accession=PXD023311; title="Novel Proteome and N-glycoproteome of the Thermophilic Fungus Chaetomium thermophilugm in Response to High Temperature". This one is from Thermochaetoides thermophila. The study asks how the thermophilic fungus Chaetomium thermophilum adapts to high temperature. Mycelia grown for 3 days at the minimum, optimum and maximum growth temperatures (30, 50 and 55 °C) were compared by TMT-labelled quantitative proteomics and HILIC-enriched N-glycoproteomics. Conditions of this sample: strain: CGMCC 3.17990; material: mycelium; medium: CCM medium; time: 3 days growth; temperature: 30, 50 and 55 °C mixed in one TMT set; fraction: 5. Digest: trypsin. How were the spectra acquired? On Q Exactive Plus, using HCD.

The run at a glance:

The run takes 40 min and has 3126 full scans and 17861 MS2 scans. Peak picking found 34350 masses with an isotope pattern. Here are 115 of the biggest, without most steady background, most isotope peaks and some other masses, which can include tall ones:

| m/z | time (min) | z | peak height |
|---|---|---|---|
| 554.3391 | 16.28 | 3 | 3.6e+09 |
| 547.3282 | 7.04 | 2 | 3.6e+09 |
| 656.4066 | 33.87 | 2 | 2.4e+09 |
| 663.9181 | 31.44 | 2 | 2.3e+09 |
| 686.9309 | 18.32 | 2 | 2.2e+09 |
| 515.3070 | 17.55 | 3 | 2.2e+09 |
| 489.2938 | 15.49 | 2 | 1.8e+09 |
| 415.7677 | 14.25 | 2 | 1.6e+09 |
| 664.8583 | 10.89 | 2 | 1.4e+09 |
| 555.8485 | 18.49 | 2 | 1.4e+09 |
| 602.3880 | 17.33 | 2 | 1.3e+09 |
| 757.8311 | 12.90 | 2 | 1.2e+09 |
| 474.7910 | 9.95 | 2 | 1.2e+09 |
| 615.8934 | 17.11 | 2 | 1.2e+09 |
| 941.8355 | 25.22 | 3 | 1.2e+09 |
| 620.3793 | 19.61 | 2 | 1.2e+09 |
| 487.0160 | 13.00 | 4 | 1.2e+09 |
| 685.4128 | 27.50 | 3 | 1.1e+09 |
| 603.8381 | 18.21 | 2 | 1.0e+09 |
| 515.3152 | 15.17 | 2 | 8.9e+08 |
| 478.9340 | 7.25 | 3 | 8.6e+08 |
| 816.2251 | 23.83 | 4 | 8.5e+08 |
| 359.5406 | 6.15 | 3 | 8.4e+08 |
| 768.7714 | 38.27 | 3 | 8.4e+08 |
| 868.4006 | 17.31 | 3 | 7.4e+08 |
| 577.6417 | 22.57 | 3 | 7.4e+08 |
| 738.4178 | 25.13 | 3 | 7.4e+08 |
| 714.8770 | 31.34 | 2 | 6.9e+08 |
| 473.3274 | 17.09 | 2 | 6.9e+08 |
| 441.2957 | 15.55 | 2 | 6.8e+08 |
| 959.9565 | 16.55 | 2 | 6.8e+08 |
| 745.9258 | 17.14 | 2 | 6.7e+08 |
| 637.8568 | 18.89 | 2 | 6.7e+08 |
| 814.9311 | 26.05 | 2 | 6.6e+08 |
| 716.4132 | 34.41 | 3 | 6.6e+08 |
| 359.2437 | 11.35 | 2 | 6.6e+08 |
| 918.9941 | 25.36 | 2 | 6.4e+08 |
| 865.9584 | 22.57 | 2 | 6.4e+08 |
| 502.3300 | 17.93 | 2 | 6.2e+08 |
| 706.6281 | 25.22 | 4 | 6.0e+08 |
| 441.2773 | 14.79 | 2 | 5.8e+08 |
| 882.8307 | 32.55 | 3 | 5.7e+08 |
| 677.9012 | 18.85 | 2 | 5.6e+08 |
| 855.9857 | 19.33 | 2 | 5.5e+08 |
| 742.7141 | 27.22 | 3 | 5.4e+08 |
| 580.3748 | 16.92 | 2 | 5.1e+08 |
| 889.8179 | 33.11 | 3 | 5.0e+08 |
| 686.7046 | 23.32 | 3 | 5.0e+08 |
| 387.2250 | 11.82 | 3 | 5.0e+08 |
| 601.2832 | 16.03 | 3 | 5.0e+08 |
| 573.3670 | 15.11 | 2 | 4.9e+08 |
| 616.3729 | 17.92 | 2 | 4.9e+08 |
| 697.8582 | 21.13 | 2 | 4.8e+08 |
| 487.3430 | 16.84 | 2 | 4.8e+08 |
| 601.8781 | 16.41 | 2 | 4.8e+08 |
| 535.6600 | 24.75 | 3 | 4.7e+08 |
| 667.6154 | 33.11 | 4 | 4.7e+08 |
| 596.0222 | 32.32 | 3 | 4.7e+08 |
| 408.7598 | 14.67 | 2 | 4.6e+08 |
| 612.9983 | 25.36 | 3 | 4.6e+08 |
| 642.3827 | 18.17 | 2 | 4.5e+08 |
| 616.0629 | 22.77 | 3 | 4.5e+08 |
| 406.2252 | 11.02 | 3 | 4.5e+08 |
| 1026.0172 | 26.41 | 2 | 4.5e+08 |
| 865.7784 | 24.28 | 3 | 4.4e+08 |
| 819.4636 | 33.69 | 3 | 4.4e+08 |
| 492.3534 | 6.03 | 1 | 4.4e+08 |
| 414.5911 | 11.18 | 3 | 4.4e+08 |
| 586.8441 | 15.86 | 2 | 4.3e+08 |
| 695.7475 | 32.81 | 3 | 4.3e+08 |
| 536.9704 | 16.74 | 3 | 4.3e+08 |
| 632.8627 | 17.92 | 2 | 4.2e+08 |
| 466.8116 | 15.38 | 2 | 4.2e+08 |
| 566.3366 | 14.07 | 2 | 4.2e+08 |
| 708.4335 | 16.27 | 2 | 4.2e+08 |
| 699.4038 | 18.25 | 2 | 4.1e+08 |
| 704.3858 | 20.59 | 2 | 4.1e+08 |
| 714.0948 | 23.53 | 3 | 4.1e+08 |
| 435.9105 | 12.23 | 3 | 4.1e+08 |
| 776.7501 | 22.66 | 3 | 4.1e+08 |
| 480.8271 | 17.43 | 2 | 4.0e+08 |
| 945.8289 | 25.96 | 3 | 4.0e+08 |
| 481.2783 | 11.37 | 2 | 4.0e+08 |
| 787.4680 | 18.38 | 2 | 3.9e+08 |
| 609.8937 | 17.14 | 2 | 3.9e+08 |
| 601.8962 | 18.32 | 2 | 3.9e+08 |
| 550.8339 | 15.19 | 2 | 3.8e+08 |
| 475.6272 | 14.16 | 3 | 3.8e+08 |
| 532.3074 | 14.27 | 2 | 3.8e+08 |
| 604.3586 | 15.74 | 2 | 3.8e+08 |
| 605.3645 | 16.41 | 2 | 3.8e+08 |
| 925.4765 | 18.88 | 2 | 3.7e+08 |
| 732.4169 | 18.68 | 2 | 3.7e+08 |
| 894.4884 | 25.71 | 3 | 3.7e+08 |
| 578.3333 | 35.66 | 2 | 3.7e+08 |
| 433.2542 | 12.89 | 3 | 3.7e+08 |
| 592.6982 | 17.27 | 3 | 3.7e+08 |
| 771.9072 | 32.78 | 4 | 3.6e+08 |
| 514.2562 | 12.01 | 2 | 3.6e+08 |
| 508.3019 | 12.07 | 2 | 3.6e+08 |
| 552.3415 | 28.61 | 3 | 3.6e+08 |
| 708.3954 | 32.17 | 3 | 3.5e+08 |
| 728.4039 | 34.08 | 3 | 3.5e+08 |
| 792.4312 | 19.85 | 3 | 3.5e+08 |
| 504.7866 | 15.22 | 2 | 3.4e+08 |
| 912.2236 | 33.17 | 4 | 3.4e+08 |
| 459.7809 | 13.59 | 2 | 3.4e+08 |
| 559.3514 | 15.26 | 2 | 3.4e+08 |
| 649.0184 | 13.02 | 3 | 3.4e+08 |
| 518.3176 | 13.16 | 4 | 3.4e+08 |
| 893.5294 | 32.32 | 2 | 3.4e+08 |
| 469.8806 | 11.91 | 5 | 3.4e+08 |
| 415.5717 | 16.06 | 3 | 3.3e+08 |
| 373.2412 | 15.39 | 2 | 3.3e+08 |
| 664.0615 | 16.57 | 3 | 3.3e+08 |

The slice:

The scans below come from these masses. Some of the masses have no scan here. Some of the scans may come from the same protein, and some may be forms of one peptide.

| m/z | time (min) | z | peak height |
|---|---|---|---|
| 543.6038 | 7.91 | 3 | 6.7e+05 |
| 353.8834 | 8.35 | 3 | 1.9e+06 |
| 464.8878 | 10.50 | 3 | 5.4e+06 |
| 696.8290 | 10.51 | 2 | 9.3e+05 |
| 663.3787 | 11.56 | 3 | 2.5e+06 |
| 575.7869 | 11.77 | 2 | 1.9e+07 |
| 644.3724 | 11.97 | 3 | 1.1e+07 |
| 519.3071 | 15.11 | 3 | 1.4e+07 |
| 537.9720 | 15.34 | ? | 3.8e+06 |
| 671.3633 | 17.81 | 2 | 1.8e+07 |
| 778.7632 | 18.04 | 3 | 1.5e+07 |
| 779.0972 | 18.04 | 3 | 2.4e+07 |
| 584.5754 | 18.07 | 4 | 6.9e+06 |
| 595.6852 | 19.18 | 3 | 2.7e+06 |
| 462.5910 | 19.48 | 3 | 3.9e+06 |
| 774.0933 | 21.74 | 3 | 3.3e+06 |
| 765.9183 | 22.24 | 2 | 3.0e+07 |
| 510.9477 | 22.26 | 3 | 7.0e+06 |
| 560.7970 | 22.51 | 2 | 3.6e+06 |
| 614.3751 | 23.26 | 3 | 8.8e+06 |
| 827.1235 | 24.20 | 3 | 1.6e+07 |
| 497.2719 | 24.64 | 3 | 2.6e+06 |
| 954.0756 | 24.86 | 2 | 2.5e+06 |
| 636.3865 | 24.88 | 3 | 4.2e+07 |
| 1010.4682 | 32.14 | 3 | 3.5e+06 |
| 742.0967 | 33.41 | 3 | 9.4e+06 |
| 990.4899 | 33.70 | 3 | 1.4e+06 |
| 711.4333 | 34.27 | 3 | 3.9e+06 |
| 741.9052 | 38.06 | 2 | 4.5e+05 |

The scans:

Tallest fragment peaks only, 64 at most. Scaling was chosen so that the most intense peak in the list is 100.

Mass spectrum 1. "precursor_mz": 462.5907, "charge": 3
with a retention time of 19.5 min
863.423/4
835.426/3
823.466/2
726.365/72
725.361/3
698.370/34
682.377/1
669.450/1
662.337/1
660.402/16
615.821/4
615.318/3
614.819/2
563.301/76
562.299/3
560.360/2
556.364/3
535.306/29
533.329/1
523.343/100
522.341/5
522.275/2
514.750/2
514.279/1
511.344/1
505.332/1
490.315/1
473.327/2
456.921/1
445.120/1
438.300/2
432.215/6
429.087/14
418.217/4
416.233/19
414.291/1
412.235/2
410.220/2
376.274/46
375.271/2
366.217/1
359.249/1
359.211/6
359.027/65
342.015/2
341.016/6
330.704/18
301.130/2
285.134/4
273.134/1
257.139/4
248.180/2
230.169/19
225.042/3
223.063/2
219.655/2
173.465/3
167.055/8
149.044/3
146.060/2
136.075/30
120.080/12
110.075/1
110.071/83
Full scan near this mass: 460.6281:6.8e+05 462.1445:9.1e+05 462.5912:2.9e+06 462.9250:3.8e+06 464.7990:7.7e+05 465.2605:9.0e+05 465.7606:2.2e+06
Potential peptides: {"(tmt)-EGFYHFK(tmt)": 0.99}
Source protein: Isocitrate lyase (CTHT_0010800, G0S0P9, Chaetomium thermophilum)
Explained peaks:
y(2): 523.343
imm. H: 110.071
b(3): 563.301
b(4): 726.365
y(1): 376.274
a(4): 698.370
imm. Y: 136.075
a(3): 535.306
b(2): 416.233
whole tag: 230.169
y(3)^2: 330.704
y(3): 660.402
imm. F: 120.080
b(1): 359.211
b(5)^2: 432.215
b(5): 863.423
internal-HF: 285.134
internal-HF-28: 257.139
a(5): 835.426
internal-YH: 301.130
y(4): 823.466
y(4)^2: 412.235
internal-YH-28: 273.134
y(2)-18: 505.332
y(1)-17: 359.249
y(6)^2: 514.279

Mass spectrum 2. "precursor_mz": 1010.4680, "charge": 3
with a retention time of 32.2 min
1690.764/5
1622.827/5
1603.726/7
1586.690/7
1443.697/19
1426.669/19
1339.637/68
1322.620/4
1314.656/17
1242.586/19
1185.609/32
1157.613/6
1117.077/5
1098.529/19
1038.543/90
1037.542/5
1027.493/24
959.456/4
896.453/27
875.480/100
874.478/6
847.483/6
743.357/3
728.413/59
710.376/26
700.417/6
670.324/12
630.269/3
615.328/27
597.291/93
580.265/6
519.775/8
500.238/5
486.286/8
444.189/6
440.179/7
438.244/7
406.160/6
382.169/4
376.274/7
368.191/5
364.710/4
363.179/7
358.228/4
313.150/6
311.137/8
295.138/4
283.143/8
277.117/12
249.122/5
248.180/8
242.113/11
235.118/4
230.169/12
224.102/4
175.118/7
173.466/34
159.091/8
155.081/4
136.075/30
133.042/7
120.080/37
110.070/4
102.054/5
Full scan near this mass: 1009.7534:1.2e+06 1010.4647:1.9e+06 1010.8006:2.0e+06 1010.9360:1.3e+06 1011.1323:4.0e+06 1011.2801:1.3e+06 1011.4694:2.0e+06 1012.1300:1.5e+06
Potential peptides: {"(tmt)-QQELFYFEEC(cam)SPGSAMWLPHGMR": 0.99}
Source protein: threonine--tRNA ligase (CTHT_0048800, G0SB41, Chaetomium thermophilum)
Explained peaks:
b(5): 875.480
y(5): 597.291
b(6): 1038.543
y(12): 1339.637
b(4): 728.413
imm. F: 120.080
b(7): 1185.609
imm. Y: 136.075
b(3): 615.328
y(7): 896.453
y(6): 710.376
y(8): 1027.493
y(11): 1242.586
b(9): 1443.697
y(9): 1098.529
y(13): 1426.669
b(8): 1314.656
y(12)^2: 670.324
whole tag: 230.169
internal-FE: 277.117
y(4)-17^2: 242.113
internal-FY: 311.137
b(2): 486.286
internal-FY-28: 283.143
imm. W: 159.091
y(14): 1586.690
internal-YFE: 440.179
y(1): 175.118
y(3): 363.179
imm. C(cam): 133.042
b(10): 1603.726
internal-PGSAM: 444.189
a(7): 1157.613
a(5): 847.483
internal-FEE: 406.160
a(4): 700.417
y(5)-17: 580.265
internal-PGSA: 313.150
internal-FE-28: 249.122
y(4): 500.238
imm. E: 102.054
b(11): 1690.764
imm. H: 110.070
internal-PH: 235.118
internal-PG: 155.081
b(1): 358.228
y(12)-17: 1322.620
internal-PGSAMW: 630.269

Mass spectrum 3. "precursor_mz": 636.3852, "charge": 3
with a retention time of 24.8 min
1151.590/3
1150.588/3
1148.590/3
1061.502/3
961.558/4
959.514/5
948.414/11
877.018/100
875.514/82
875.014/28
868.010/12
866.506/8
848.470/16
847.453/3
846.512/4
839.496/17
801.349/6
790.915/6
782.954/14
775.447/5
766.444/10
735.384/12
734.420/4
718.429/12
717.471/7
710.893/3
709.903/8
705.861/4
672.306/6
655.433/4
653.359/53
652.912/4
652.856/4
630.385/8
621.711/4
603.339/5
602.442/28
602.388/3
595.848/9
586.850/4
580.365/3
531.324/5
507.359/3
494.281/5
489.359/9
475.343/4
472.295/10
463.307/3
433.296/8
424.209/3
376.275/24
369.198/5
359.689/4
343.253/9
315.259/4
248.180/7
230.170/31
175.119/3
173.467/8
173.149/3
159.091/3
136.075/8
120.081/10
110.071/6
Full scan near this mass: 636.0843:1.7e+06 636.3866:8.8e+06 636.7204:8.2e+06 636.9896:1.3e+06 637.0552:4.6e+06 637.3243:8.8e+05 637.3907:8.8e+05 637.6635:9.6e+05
Potential peptides: {"(tmt)-LEMTK(tmt)EDLLK(tmt)": 0.99}
Source protein: threonine--tRNA ligase (CTHT_0048800, G0SB41, Chaetomium thermophilum)
Explained peaks:
b(7)^2: 653.359
whole tag: 230.170
y(3): 602.442
y(1): 376.275
y(9)^2: 782.954
y(8)^2: 718.429
b(2): 472.295
b(9)^2: 766.444
y(2): 489.359
b(1): 343.253
b(6)^2: 595.848
b(8)^2: 709.903
prec-18^3: 630.385
y(4): 717.471
b(5)^2: 531.324
b(3): 603.339
y(5): 846.512
a(1): 315.259
y(7)^2: 652.912
y(6)^2: 602.388

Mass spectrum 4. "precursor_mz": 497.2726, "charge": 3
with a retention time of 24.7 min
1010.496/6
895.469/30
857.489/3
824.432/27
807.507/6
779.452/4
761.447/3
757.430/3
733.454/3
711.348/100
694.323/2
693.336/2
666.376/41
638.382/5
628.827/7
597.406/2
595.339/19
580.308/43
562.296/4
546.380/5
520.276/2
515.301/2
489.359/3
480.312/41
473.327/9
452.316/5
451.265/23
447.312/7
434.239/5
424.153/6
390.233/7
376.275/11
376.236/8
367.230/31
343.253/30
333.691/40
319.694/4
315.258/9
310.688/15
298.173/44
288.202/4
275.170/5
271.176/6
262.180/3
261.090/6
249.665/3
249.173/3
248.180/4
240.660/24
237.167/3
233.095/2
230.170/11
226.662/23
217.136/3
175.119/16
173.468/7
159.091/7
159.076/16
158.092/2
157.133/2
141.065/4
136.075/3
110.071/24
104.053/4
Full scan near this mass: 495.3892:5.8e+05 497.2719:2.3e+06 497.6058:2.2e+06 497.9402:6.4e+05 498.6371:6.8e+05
Potential peptides: {"(tmt)-IHN(deam)AIMEYIR": 0.99}
Source protein: threonine--tRNA ligase (CTHT_0048800, G0SB41, Chaetomium thermophilum)
Explained peaks:
y(5): 711.348
b(3)^2: 298.173
y(4): 580.308
b(2): 480.312
b(4): 666.376
b(4)^2: 333.691
b(1): 343.253
y(7): 895.469
y(6): 824.432
b(2)^2: 240.660
imm. H: 110.071
y(3): 451.265
b(3): 595.339
y(1): 175.119
whole tag: 230.170
a(1): 315.258
b(5)^2: 390.233
internal-MEY: 424.153
internal-ME: 261.090
y(2)-17: 271.176
y(8): 1010.496
a(4): 638.382
y(3)-17: 434.239
a(2): 452.316
y(4)-18: 562.296
imm. M: 104.053
b(5): 779.452
y(2): 288.202
b(5)-18: 761.447
imm. Y: 136.075
y(1)-17: 158.092
y(5)-18: 693.336
y(5)-17: 694.323
b(7)^2: 520.276
internal-ME-28: 233.095

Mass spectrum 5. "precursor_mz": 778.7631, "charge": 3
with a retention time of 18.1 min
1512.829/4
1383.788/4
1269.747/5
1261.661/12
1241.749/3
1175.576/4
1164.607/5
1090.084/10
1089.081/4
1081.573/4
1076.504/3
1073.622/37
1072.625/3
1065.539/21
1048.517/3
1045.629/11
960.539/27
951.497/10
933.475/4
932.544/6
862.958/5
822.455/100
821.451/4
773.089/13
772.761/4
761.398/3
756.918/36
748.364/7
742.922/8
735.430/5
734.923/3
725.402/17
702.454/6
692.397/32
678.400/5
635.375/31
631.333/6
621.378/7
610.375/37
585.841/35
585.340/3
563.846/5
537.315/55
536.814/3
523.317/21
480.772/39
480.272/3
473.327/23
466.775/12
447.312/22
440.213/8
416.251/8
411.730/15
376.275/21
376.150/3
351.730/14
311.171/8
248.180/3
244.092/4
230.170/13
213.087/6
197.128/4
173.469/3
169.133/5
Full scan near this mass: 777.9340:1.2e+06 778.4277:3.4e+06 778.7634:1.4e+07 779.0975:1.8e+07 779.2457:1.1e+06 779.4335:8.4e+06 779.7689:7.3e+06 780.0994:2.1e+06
Potential peptides: {"(tmt)-K(tmt)DEELPVNEPDYAK(tmt)": 0.99}
Source protein: Mannosyltransferase (CTHT_0036170, G0S7A6, Chaetomium thermophilum)
Explained peaks:
y(5): 822.455
b(5)^2: 537.315
b(4)^2: 480.772
y(3): 610.375
b(5): 1073.622
b(9)^2: 756.918
b(6)^2: 585.841
b(8)^2: 692.397
b(7)^2: 635.375
b(4): 960.539
y(2): 447.312
y(1): 376.275
y(7): 1065.539
y(4): 725.402
y(5)^2: 411.730
b(2)^2: 351.730
prec-17^3: 773.089
whole tag: 230.170
y(9): 1261.661
a(5): 1045.629
y(6): 951.497
internal-PVNE: 440.213
internal-PVN: 311.171
b(3)^2: 416.251
b(2): 702.454
a(4): 932.544
y(9)^2: 631.333
internal-PD: 213.087
b(11)^2: 862.958
b(7): 1269.747
internal-PV-28: 169.133
y(8): 1164.607
internal-PV: 197.128
b(9): 1512.829
internal-NE: 244.092
b(8): 1383.788
prec-18^3: 772.761
internal-PDY: 376.150
y(7)-17: 1048.517
a(7): 1241.749

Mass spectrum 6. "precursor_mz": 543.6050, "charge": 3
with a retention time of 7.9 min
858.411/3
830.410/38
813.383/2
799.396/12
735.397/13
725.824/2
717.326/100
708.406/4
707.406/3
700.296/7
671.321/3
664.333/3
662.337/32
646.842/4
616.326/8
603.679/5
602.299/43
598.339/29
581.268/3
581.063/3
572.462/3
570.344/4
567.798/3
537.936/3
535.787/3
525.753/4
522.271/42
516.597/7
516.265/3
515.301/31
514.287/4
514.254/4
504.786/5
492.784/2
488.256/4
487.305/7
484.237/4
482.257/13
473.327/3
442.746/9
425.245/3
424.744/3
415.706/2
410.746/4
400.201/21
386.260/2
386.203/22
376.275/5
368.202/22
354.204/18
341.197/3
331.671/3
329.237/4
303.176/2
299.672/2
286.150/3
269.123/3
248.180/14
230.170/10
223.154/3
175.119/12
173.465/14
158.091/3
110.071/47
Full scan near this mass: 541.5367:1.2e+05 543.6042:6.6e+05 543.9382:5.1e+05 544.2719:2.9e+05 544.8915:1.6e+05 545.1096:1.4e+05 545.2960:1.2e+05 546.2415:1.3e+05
Potential peptides: {"(tmt)-VGEM(ox)HIN(deam)NNAQR": 0.98}
Source protein: Uncharacterized protein (CTHT_0001800, G0RZ59, Chaetomium thermophilum)
Explained peaks:
y(6): 717.326
imm. H: 110.071
y(5): 602.299
prec-64^3: 522.271
y(7): 830.410
b(4): 662.337
b(3): 515.301
b(4)-64: 598.339
b(5)^2: 400.201
b(5)-64: 735.397
y(1): 175.119
b(5): 799.396
whole tag: 230.170
y(6)-17: 700.296
a(3): 487.305
y(8)^2: 484.237
b(1): 329.237
y(4): 488.256
b(7)^2: 514.254
y(1)-17: 158.091
y(2)-17: 286.150
y(2): 303.176
y(7)-17: 813.383
y(7)^2: 415.706
b(2): 386.260

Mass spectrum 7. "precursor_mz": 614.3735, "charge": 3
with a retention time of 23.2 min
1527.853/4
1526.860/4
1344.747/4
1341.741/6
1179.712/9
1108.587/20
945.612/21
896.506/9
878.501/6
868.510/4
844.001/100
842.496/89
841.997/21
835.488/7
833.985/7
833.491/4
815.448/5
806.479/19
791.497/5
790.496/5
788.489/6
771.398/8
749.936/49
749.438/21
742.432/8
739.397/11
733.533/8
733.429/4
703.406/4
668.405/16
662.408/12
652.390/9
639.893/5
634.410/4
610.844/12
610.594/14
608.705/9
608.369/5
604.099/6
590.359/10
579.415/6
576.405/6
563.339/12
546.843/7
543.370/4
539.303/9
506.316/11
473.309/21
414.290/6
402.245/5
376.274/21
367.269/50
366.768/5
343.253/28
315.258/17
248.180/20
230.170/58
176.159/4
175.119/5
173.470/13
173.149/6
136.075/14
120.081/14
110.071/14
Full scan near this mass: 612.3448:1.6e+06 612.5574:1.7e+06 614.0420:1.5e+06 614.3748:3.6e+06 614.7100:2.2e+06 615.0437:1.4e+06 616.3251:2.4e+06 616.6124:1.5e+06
Potential peptides: {"(tmt)-IYGVSFPDK(tmt)K(tmt)": 0.99}
Source protein: threonine--tRNA ligase (CTHT_0048800, G0SB41, Chaetomium thermophilum)
Explained peaks:
whole tag: 230.170
y(2)^2: 367.269
y(9)^2: 749.936
b(1): 343.253
y(1): 376.274
y(4)^2: 473.309
b(5): 749.438
y(4): 945.612
b(8): 1108.587
a(1): 315.258
y(8)^2: 668.405
imm. Y: 136.075
imm. F: 120.081
b(4): 662.408
b(3): 563.339
b(2): 506.316
y(6)^2: 590.359
prec-17^3: 608.705
y(6): 1179.712
b(6): 896.506
y(2): 733.533
y(5)^2: 546.843
b(6)-18: 878.501
prec-18^3: 608.369
y(7)^2: 639.893
b(9)^2: 733.429
a(4): 634.410
a(6): 868.510

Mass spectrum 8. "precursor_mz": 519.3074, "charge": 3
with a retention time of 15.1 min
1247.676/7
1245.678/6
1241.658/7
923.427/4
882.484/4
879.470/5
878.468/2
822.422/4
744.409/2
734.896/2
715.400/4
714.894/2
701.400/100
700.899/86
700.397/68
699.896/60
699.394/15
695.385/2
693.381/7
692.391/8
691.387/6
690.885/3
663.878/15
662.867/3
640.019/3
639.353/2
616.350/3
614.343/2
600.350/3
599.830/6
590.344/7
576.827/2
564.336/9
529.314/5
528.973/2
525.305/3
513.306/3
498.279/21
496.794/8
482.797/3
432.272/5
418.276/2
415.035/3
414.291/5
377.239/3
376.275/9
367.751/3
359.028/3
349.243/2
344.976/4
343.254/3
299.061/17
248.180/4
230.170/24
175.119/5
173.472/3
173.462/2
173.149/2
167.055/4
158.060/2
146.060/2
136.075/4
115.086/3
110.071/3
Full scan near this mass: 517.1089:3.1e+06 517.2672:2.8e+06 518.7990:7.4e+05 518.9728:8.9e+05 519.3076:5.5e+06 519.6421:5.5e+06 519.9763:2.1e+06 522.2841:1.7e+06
Potential peptides: {"(tmt)-FK(tmt)EEGMK(tmt)": 0.90}
Source protein: Isocitrate lyase (CTHT_0010800, G0S0P9, Chaetomium thermophilum)
Explained peaks:
whole tag: 230.170
y(1): 376.275
y(3): 564.336
b(4)^2: 496.794
y(4): 693.381
y(6)^2: 590.344
b(3)^2: 432.272
y(5): 822.422
prec-18^3: 513.306
b(2)^2: 367.751
b(5)^2: 525.305
b(1): 377.239
a(1): 349.243

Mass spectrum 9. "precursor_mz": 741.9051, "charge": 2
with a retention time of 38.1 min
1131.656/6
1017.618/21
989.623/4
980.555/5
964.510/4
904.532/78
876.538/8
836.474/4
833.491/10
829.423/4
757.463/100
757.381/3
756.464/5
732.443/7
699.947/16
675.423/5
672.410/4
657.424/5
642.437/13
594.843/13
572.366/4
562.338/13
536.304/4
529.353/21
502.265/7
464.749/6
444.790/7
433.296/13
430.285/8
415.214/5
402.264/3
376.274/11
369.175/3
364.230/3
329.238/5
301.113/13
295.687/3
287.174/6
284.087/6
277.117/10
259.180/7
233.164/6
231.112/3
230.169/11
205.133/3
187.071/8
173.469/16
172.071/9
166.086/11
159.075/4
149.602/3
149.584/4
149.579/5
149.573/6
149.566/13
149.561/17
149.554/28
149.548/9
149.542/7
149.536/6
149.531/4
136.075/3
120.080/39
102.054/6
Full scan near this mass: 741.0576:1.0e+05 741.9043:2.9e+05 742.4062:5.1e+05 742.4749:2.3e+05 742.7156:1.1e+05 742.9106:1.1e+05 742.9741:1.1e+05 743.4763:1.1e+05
Potential peptides: {"(tmt)-VTVLDFINGEF": 0.99}
Source protein: Stress-response A/B barrel domain-containing protein (CTHT_0071890, G0SFR9, Chaetomium thermophilum)
Explained peaks:
b(5): 757.463
b(6): 904.532
imm. F: 120.080
b(3): 529.353
b(7): 1017.618
internal-NGE: 301.113
b(4): 642.437
whole tag: 230.169
y(1): 166.086
y(2)-18: 277.117
internal-NG: 172.071
internal-GE: 187.071
b(2): 430.285
a(6): 876.538
b(8): 1131.656
imm. E: 102.054
b(1): 329.238
a(7): 989.623
internal-GE-28: 159.075

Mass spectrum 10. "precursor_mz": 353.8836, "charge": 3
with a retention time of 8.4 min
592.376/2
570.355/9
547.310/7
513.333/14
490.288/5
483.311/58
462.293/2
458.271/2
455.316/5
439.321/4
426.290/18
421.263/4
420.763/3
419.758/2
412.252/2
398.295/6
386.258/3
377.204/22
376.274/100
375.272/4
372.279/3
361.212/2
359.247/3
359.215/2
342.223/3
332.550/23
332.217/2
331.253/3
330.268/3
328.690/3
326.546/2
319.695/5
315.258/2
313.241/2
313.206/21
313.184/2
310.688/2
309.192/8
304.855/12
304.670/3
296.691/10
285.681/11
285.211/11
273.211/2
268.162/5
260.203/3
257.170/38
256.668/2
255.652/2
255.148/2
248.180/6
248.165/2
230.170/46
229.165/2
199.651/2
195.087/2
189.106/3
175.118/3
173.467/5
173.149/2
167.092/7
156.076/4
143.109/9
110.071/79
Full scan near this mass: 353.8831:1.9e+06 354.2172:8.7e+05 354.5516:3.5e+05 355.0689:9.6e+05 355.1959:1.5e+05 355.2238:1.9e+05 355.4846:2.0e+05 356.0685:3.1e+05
Potential peptides: not identified

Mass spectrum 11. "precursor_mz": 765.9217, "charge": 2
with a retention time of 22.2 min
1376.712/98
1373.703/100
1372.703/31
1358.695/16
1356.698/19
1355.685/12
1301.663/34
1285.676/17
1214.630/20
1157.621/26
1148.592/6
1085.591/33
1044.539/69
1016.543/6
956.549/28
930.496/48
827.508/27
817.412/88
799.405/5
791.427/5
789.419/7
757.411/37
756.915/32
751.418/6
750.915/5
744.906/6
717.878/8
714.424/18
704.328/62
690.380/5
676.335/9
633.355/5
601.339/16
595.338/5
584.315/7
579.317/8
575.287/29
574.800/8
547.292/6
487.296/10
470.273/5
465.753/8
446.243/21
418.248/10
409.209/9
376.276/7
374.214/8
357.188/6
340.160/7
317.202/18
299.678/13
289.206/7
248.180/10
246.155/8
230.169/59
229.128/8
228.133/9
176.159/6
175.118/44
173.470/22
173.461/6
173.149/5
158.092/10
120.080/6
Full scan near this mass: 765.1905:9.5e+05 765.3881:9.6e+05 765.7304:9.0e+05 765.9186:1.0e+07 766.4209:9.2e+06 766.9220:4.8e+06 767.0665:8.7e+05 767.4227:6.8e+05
Potential peptides: {"(tmt)-SEEELLNLQAR": 0.99}
Source protein: peptidyl-tRNA hydrolase (CTHT_0002220, G0RZA0, Chaetomium thermophilum)
Explained peaks:
b(5): 817.412
b(7): 1044.539
b(4): 704.328
whole tag: 230.169
b(6): 930.496
y(1): 175.118
prec-17^2: 757.411
y(9): 1085.591
prec-18^2: 756.915
b(3): 575.287
y(8): 956.549
y(7): 827.508
b(8): 1157.621
b(2): 446.243
y(10): 1214.630
b(1): 317.202
y(6): 714.424
b(9): 1285.676
y(5): 601.339
a(2): 418.248
y(4): 487.296
y(1)-17: 158.092
internal-LN: 228.133
a(4): 676.335
y(2)-17: 229.128
y(2): 246.155
y(3): 374.214
y(5)-17: 584.315
a(5): 789.419
a(1): 289.206
a(7): 1016.543
y(3)-17: 357.188
a(3): 547.292
y(4)-17: 470.273
b(5)-18: 799.405

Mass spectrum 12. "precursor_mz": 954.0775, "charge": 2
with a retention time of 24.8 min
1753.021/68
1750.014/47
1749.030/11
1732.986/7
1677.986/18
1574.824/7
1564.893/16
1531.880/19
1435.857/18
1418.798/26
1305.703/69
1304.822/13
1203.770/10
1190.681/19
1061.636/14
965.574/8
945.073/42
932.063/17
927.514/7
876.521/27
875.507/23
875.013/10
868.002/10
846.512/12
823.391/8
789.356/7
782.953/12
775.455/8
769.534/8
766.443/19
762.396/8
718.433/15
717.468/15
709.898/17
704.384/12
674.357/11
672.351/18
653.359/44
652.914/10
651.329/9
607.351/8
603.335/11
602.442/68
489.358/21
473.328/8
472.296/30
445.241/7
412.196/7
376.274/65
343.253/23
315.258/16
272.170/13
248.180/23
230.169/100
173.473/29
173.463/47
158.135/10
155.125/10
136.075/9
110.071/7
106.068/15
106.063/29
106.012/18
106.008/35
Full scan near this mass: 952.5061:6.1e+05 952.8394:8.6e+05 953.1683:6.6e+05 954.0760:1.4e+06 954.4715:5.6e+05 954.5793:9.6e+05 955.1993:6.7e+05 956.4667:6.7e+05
The same neutral mass as scan 3, in a different charge state and at about the same time. Shared peaks include scan 3's y(1), y(2), y(3), y(4), y(5), y(7)^2, y(8)^2 and y(9)^2.
Potential peptides: {"(tmt)-LEMTK(tmt)EDLLK(tmt)": 0.99}
Source protein: threonine--tRNA ligase (CTHT_0048800, G0SB41, Chaetomium thermophilum)
Explained peaks:
whole tag: 230.169
b(7): 1305.703
y(3): 602.442
y(1): 376.274
b(7)^2: 653.359
prec-18^2: 945.073
b(2): 472.296
b(8): 1418.798
b(1): 343.253
y(2): 489.358
b(9)^2: 766.443
b(6): 1190.681
b(9): 1531.880
y(8): 1435.857
b(8)^2: 709.898
a(1): 315.258
y(9): 1564.893
y(4): 717.468
y(8)^2: 718.433
b(5): 1061.636
y(7): 1304.822
y(9)^2: 782.953
y(5): 846.512
b(4): 704.384
b(3): 603.335
y(6): 1203.770
y(7)^2: 652.914

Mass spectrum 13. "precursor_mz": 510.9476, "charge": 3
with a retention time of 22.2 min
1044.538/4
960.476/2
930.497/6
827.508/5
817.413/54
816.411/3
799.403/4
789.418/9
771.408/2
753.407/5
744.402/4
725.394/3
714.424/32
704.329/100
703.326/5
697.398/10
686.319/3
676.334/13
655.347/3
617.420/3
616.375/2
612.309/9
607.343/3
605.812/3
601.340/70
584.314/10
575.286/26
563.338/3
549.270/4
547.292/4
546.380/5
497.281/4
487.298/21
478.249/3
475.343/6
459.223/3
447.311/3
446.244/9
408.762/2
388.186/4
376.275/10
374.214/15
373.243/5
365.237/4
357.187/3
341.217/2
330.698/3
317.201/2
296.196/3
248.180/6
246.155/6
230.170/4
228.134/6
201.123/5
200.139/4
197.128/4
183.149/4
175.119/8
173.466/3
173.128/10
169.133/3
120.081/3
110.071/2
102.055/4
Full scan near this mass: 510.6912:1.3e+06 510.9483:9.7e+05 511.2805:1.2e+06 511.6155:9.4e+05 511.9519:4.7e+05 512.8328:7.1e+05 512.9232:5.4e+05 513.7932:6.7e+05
Same neutral mass as scan 11, in a different charge state and at about the same time. Recurring here: scan 11's b(7), y(1), y(2), y(3), y(4), y(5), y(6) and y(7).
Potential peptides: {"(tmt)-SEEELLNLQAR": 0.99}
Source protein: peptidyl-tRNA hydrolase (CTHT_0002220, G0RZA0, Chaetomium thermophilum)
Explained peaks:
b(4): 704.329
y(5): 601.340
b(5): 817.413
y(6): 714.424
b(3): 575.286
y(4): 487.298
y(3): 374.214
a(4): 676.334
y(5)-17: 584.314
y(6)-17: 697.398
b(2): 446.244
a(5): 789.418
y(1): 175.119
y(2): 246.155
b(6): 930.497
internal-LN: 228.134
y(7): 827.508
imm. E: 102.055
b(7): 1044.538
a(3): 547.292
whole tag: 230.170
b(5)-18: 799.403
internal-LN-28: 200.139
y(3)-17: 357.187
b(4)-18: 686.319
b(1): 317.201
internal-LLN: 341.217

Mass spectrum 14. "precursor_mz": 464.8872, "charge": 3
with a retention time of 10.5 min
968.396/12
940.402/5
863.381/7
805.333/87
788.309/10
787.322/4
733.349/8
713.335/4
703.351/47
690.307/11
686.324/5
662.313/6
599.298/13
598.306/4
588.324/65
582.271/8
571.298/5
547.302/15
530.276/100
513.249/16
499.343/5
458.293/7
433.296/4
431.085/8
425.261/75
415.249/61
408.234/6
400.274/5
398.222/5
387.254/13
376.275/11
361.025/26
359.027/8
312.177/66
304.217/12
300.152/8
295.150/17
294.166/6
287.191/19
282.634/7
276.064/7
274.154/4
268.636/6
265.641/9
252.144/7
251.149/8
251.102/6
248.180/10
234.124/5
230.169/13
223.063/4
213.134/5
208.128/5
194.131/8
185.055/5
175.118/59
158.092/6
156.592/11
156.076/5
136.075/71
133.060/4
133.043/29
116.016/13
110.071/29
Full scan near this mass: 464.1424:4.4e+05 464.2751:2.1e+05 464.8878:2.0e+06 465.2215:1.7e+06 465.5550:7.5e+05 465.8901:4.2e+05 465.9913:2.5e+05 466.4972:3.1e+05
Potential peptides: {"(tmt)-GQDC(cam)DYLHR": 0.99}
Source protein: Pre-mRNA-splicing factor CWC2 (CTHT_0028670, G0S7S7, Chaetomium thermophilum)
Explained peaks:
b(3): 530.276
b(5): 805.333
y(3): 425.261
imm. Y: 136.075
y(2): 312.177
y(4): 588.324
b(2): 415.249
y(1): 175.118
y(5): 703.351
imm. C(cam): 133.043
imm. H: 110.071
b(1): 287.191
y(2)-17: 295.150
b(3)-17: 513.249
a(2): 387.254
whole tag: 230.169
b(6): 968.396
y(2)^2: 156.592
b(4): 690.307
b(5)-17: 788.309
internal-LH: 251.149
y(6): 863.381
internal-DC(cam): 276.064
y(3)-17: 408.234
y(2)-18: 294.166
y(1)-17: 158.092
a(4): 662.313
a(6): 940.402
y(3)^2: 213.134
y(5)-17: 686.324
y(4)-17: 571.298
b(2)-17: 398.222
b(5)-18: 787.322

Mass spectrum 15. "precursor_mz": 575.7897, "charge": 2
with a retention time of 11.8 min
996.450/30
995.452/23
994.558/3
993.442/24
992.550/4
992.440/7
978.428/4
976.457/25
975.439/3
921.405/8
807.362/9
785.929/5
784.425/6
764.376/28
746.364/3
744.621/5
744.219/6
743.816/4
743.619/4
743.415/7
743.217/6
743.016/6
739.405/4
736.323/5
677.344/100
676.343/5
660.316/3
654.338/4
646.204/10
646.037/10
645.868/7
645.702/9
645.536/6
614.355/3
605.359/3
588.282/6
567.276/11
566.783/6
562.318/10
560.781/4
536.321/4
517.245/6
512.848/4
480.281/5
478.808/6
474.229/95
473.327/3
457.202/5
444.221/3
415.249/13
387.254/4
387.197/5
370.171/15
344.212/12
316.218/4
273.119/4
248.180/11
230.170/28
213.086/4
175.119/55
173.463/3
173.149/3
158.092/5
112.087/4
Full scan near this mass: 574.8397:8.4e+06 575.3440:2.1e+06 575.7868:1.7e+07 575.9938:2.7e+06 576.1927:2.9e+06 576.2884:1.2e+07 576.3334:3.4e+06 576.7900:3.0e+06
Potential peptides: {"(tmt)-NAFDSPDR": 0.99}
Source protein: Putative GTPase-activating protein (CTHT_0070910, G0SFI1, Chaetomium thermophilum)
Explained peaks:
b(4): 677.344
y(4): 474.229
y(1): 175.119
b(5): 764.376
whole tag: 230.170
b(7): 976.457
y(3)-17: 370.171
b(2): 415.249
b(1): 344.212
prec-17^2: 567.276
b(3): 562.318
y(7): 807.362
prec-18^2: 566.783
y(3): 387.197
y(6): 736.323
y(4)-17: 457.202
y(1)-17: 158.092
a(2): 387.254
imm. R-17: 112.087
internal-PD: 213.086
y(2)-17: 273.119
a(1): 316.218
b(4)-17: 660.316
b(5)-18: 746.364

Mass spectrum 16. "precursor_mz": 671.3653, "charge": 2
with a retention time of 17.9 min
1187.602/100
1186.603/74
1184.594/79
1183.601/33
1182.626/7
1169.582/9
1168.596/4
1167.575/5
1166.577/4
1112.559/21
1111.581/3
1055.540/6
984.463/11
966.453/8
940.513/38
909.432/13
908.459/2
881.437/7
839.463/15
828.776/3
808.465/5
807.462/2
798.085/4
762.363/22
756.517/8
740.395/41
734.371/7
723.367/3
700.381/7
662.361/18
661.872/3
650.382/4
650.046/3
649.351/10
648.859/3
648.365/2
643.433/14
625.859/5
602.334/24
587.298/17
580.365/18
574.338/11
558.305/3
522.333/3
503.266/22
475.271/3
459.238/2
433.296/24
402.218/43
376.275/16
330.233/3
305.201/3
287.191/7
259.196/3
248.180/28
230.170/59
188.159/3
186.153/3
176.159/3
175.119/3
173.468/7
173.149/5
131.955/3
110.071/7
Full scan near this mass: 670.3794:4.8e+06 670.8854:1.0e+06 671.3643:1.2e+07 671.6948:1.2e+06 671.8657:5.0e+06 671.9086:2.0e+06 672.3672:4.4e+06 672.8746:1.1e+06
Potential peptides: {"(tmt)-GDTVC(cam)FGK(tmt)": 0.99}
Source protein: Mannosyltransferase (CTHT_0036170, G0S7A6, Chaetomium thermophilum)
Explained peaks:
whole tag: 230.170
b(2): 402.218
y(4): 740.395
y(6): 940.513
y(2): 433.296
b(4): 602.334
b(3): 503.266
b(5): 762.363
y(3): 580.365
prec-18^2: 662.361
y(1): 376.275
y(5): 839.463
b(6): 909.432
a(4): 574.338
b(7): 966.453
a(5): 734.371
a(6): 881.437
b(1): 287.191
y(7): 1055.540
a(1): 259.196
a(3): 475.271
y(4)-17: 723.367

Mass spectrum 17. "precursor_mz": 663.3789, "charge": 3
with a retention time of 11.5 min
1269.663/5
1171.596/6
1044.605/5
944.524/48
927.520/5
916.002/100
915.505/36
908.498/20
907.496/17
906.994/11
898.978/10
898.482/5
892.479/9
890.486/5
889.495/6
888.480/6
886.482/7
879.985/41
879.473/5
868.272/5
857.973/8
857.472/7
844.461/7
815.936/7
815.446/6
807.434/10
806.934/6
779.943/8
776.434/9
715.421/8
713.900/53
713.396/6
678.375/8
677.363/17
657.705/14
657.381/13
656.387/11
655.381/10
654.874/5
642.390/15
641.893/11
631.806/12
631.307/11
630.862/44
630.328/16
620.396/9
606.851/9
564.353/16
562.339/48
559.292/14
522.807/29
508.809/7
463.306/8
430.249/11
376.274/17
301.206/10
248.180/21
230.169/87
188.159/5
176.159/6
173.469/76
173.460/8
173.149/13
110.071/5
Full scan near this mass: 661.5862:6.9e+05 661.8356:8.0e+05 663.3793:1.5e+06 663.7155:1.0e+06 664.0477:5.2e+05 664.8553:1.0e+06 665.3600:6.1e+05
Potential peptides: unassigned

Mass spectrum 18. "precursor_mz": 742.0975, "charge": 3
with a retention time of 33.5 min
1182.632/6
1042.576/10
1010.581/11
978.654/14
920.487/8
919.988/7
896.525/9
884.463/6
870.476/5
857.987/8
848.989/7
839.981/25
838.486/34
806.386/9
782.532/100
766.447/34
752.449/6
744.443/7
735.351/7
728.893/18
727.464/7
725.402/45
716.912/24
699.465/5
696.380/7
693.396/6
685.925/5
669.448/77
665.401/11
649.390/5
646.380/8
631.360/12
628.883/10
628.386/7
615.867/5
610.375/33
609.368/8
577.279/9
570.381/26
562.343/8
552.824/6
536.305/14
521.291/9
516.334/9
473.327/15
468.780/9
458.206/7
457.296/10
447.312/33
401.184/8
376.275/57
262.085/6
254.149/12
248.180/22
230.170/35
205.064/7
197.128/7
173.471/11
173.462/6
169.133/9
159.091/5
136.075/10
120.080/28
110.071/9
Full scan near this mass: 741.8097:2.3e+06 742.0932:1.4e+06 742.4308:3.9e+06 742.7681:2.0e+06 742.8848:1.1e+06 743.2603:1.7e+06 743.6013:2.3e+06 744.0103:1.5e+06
Potential peptides: {"(tmt)-QVLVIPVGM(ox)GFLDYAK(tmt)": 0.99}
Source protein: threonine--tRNA ligase (CTHT_0048800, G0SB41, Chaetomium thermophilum)
Explained peaks:
b(5): 782.532
b(4): 669.448
y(1): 376.275
y(4): 725.402
whole tag: 230.170
y(5): 838.486
y(3): 610.375
y(2): 447.312
imm. F: 120.080
b(3): 570.381
b(7): 978.654
internal-PVG: 254.149
b(2): 457.296
y(7): 1042.576
imm. Y: 136.075
internal-PV-28: 169.133
internal-PVGM(ox): 401.184
internal-PV: 197.128
internal-GM(ox): 205.064
internal-PVGM(ox)G: 458.206
internal-GM(ox)G: 262.085
y(9)-64: 1182.632

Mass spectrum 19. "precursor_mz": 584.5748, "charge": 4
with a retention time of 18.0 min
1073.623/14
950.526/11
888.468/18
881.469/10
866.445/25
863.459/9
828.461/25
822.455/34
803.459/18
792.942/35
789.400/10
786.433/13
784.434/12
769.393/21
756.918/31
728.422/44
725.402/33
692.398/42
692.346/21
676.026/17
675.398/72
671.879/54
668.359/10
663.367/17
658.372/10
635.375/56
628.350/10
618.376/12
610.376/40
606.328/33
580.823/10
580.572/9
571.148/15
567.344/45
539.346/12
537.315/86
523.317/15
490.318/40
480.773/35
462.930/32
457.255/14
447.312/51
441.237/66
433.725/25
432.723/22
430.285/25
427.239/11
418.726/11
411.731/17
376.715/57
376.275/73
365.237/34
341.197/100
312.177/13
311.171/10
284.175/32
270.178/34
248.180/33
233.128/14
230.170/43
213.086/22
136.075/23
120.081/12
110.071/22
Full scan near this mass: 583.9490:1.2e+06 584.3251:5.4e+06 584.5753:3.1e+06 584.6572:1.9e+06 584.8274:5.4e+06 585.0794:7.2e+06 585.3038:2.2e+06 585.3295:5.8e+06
Potential peptides: {"(tmt)-K(tmt)DEELPVNEPDYAK(tmt) selected as M+1": 0.99}
Source protein: Mannosyltransferase (CTHT_0036170, G0S7A6, Chaetomium thermophilum)
Explained peaks:
b(5)^2: 537.315
y(1): 376.275
b(7)^2: 635.375
y(2): 447.312
whole tag: 230.170
b(8)^2: 692.398
y(3): 610.376
b(4)^2: 480.773
y(5): 822.455
y(4): 725.402
b(9)^2: 756.918
y(2)-17: 430.285
imm. Y: 136.075
y(5)^2: 411.731
b(5): 1073.623
internal-PVN: 311.171

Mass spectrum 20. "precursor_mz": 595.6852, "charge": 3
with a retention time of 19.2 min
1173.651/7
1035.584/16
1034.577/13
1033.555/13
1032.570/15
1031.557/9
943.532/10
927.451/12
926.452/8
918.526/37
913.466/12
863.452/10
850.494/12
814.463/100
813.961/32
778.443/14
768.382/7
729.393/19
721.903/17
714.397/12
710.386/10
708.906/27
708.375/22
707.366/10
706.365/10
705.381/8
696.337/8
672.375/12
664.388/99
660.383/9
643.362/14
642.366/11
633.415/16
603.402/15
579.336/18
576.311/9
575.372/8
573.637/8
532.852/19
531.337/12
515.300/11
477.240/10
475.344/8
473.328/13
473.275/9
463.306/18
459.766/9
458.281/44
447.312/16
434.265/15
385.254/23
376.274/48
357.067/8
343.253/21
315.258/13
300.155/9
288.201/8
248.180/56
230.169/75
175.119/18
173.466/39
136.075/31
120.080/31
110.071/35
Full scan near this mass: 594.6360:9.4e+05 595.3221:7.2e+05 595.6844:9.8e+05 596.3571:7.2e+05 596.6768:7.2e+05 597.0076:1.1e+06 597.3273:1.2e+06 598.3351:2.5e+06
Potential peptides: {"(tmt)-LDGPVRPGMGLSK(tmt)": 0.99}
Source protein: TOG domain-containing protein (CTHT_0033610, G0S5U1, Chaetomium thermophilum)
Explained peaks:
y(11)^2: 664.388
whole tag: 230.169
y(1): 376.274
b(2): 458.281
y(7): 918.526
b(1): 343.253
y(2): 463.306
y(12)^2: 721.903
y(4): 633.415
b(6)^2: 434.265
a(1): 315.258
b(6)-17: 850.494
b(3): 515.300
y(7)^2: 459.766

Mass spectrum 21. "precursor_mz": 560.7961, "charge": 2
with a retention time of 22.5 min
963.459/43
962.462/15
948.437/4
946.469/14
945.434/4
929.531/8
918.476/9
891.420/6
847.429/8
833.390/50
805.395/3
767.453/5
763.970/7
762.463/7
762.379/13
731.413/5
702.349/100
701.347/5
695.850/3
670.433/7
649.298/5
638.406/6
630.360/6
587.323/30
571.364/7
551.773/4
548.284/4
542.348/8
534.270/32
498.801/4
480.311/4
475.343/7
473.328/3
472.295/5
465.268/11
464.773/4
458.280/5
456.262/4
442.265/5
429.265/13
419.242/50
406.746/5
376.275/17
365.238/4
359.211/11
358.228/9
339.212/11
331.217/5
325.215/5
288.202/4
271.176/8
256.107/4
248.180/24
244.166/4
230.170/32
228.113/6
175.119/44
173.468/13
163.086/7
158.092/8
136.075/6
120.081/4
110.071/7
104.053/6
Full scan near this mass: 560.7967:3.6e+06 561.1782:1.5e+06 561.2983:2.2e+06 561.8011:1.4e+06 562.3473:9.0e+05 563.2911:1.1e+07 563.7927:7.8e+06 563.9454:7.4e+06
Potential peptides: {"(tmt)-ELDDMLR": 0.99}
Source protein: TOG domain-containing protein (CTHT_0033610, G0S5U1, Chaetomium thermophilum)
Explained peaks:
b(4): 702.349
y(3): 419.242
b(5): 833.390
y(1): 175.119
whole tag: 230.170
y(4): 534.270
b(3): 587.323
b(6): 946.469
y(6): 762.379
b(1): 359.211
a(6): 918.476
y(1)-17: 158.092
y(2)-17: 271.176
imm. M: 104.053
a(1): 331.217
b(2): 472.295
y(5): 649.298
y(2): 288.202
a(5): 805.395

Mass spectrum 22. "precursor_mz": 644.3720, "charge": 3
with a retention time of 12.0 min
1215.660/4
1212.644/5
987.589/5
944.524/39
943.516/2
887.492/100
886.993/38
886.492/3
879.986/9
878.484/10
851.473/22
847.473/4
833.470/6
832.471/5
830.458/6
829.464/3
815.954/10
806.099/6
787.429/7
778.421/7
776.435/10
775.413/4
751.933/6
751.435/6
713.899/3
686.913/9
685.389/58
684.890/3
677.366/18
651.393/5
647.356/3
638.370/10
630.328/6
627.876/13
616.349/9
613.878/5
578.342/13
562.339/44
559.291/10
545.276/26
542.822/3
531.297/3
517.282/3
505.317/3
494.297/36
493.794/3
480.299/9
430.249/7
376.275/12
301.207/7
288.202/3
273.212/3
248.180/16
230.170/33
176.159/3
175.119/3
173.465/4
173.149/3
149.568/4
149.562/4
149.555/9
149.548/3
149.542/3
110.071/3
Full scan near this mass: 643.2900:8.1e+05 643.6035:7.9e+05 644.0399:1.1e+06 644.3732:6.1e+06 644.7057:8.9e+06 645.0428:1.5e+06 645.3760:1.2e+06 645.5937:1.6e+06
Potential peptides: {"(tmt)-AEEAK(tmt)PAVDGEK(tmt)": 0.99}
Source protein: threonine--tRNA ligase (CTHT_0048800, G0SB41, Chaetomium thermophilum)
Explained peaks:
b(9)^2: 685.389
y(3): 562.339
y(7): 944.524
b(5)^2: 494.297
whole tag: 230.170
y(4): 677.366
b(7)^2: 578.342
b(8)^2: 627.876
y(1): 376.275
b(3): 559.291
y(11)^2: 815.954
prec-18^3: 638.370
y(5): 776.435
y(9)^2: 686.913
b(2): 430.249
b(11)^2: 778.421
b(1): 301.207
y(10)^2+i: 751.933
b(4): 630.328
y(10)^2: 751.435
y(8)^2: 651.393
b(5): 987.589
y(6): 847.473
b(10)^2: 713.899
a(1): 273.212
y(2): 505.317
b(6)^2: 542.822
y(6)-18: 829.464
a(3): 531.297

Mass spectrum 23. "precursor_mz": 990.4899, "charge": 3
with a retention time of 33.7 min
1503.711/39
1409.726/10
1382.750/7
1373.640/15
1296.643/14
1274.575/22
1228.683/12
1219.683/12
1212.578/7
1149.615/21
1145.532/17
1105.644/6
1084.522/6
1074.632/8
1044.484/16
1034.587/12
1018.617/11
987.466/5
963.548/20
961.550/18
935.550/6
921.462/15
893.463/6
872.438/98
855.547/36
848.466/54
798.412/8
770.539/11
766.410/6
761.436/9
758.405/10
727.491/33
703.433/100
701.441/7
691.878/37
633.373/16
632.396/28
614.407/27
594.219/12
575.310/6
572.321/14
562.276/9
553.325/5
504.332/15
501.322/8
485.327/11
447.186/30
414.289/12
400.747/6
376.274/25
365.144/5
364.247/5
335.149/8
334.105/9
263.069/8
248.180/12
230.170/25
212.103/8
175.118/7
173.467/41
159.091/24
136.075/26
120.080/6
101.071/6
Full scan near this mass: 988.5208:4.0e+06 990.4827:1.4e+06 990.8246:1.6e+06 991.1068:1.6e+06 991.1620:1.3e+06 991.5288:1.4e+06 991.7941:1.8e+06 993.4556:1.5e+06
Potential peptides: {"(tmt)-ALAFAPYADM(ox)LWVETGDPNVQVC(cam)R selected as M+1": 0.99}
Source protein: Isocitrate lyase (CTHT_0010800, G0S0P9, Chaetomium thermophilum)
Explained peaks:
b(5): 703.433
y(7): 872.438
internal-PYAD: 447.186
b(4): 632.396
imm. Y: 136.075
whole tag: 230.170
imm. W: 159.091
y(11): 1274.575
b(9): 1149.615
b(7): 963.548
y(10): 1145.532
y(9): 1044.484
y(12): 1373.640
b(10): 1296.643
b(2): 414.289
b(8): 1034.587
internal-PYADM(ox): 594.219
b(3): 485.327
b(11): 1409.726
y(4): 562.276
internal-ADM(ox): 334.105
internal-PN: 212.103
internal-DM(ox): 263.069
y(2): 335.149
y(1): 175.118
imm. Q: 101.071
imm. F: 120.080
a(7): 935.550
y(8): 987.466

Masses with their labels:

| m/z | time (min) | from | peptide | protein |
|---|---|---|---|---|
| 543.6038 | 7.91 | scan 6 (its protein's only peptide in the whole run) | (tmt)-VGEM(ox)HIN(deam)NNAQR | Uncharacterized protein (G0RZ59) (rests on one peptide) |
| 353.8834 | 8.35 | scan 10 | unassigned | - |
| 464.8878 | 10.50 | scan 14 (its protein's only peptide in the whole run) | (tmt)-GQDC(cam)DYLHR | Pre-mRNA-splicing factor CWC2 (G0S7S7) (rests on one peptide) |
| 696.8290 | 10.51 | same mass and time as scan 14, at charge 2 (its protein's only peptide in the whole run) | (tmt)-GQDC(cam)DYLHR | Pre-mRNA-splicing factor CWC2 (G0S7S7) (rests on one peptide) |
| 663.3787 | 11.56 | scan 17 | unassigned | - |
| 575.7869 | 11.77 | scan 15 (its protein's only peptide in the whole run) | (tmt)-NAFDSPDR | Putative GTPase-activating protein (G0SFI1) (rests on one peptide) |
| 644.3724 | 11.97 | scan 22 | (tmt)-AEEAK(tmt)PAVDGEK(tmt) | threonine--tRNA ligase (G0SB41) |
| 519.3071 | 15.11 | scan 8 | (tmt)-FK(tmt)EEGMK(tmt) | Isocitrate lyase (G0S0P9) |
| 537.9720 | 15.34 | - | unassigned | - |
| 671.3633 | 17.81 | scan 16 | (tmt)-GDTVC(cam)FGK(tmt) | Mannosyltransferase (G0S7A6) |
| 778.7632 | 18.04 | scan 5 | (tmt)-K(tmt)DEELPVNEPDYAK(tmt) | Mannosyltransferase (G0S7A6) |
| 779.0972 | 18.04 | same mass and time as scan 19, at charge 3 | (tmt)-K(tmt)DEELPVNEPDYAK(tmt) selected as M+1 | Mannosyltransferase (G0S7A6) |
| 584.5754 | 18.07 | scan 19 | (tmt)-K(tmt)DEELPVNEPDYAK(tmt) selected as M+1 | Mannosyltransferase (G0S7A6) |
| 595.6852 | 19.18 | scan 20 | (tmt)-LDGPVRPGMGLSK(tmt) | TOG domain-containing protein (G0S5U1) |
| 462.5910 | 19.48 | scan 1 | (tmt)-EGFYHFK(tmt) | Isocitrate lyase (G0S0P9) |
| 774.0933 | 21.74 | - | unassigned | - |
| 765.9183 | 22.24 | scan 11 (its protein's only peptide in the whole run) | (tmt)-SEEELLNLQAR | peptidyl-tRNA hydrolase (G0RZA0) (rests on one peptide) |
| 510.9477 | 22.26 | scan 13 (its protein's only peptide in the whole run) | (tmt)-SEEELLNLQAR | peptidyl-tRNA hydrolase (G0RZA0) (rests on one peptide) |
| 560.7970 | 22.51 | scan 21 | (tmt)-ELDDMLR | TOG domain-containing protein (G0S5U1) |
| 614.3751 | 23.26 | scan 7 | (tmt)-IYGVSFPDK(tmt)K(tmt) | threonine--tRNA ligase (G0SB41) |
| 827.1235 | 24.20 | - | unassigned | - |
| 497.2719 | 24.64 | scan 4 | (tmt)-IHN(deam)AIMEYIR | threonine--tRNA ligase (G0SB41) |
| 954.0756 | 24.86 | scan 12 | (tmt)-LEMTK(tmt)EDLLK(tmt) | threonine--tRNA ligase (G0SB41) |
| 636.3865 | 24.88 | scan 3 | (tmt)-LEMTK(tmt)EDLLK(tmt) | threonine--tRNA ligase (G0SB41) |
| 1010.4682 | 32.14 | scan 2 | (tmt)-QQELFYFEEC(cam)SPGSAMWLPHGMR | threonine--tRNA ligase (G0SB41) |
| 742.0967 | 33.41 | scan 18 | (tmt)-QVLVIPVGM(ox)GFLDYAK(tmt) | threonine--tRNA ligase (G0SB41) |
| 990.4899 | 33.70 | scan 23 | (tmt)-ALAFAPYADM(ox)LWVETGDPNVQVC(cam)R selected as M+1 | Isocitrate lyase (G0S0P9) |
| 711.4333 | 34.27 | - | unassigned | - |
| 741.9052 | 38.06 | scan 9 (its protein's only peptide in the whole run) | (tmt)-VTVLDFINGEF | Stress-response A/B barrel domain-containing protein (G0SFR9) (rests on one peptide) |

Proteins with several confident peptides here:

- Scans 1, 8 and 23: 3 peptides of Isocitrate lyase (CTHT_0010800, G0S0P9, Chaetomium thermophilum). These scans cover residues 394-400, 410-433 and 504-510 of its 566 residues.
- Scans 2, 3, 4, 7, 12, 18 and 22: 6 peptides of threonine--tRNA ligase (CTHT_0048800, G0SB41, Chaetomium thermophilum). These scans cover residues 210-219, 289-298, 321-353, 595-606 and 668-683 of its 788 residues.
- Scans 5, 16 and 19: 2 peptides of Mannosyltransferase (CTHT_0036170, G0S7A6, Chaetomium thermophilum). These scans cover residues 450-457 and 538-551 of its 603 residues.
- Scans 20 and 21: 2 peptides of TOG domain-containing protein (CTHT_0033610, G0S5U1, Chaetomium thermophilum). These scans cover residues 281-287 and 520-532 of its 976 residues.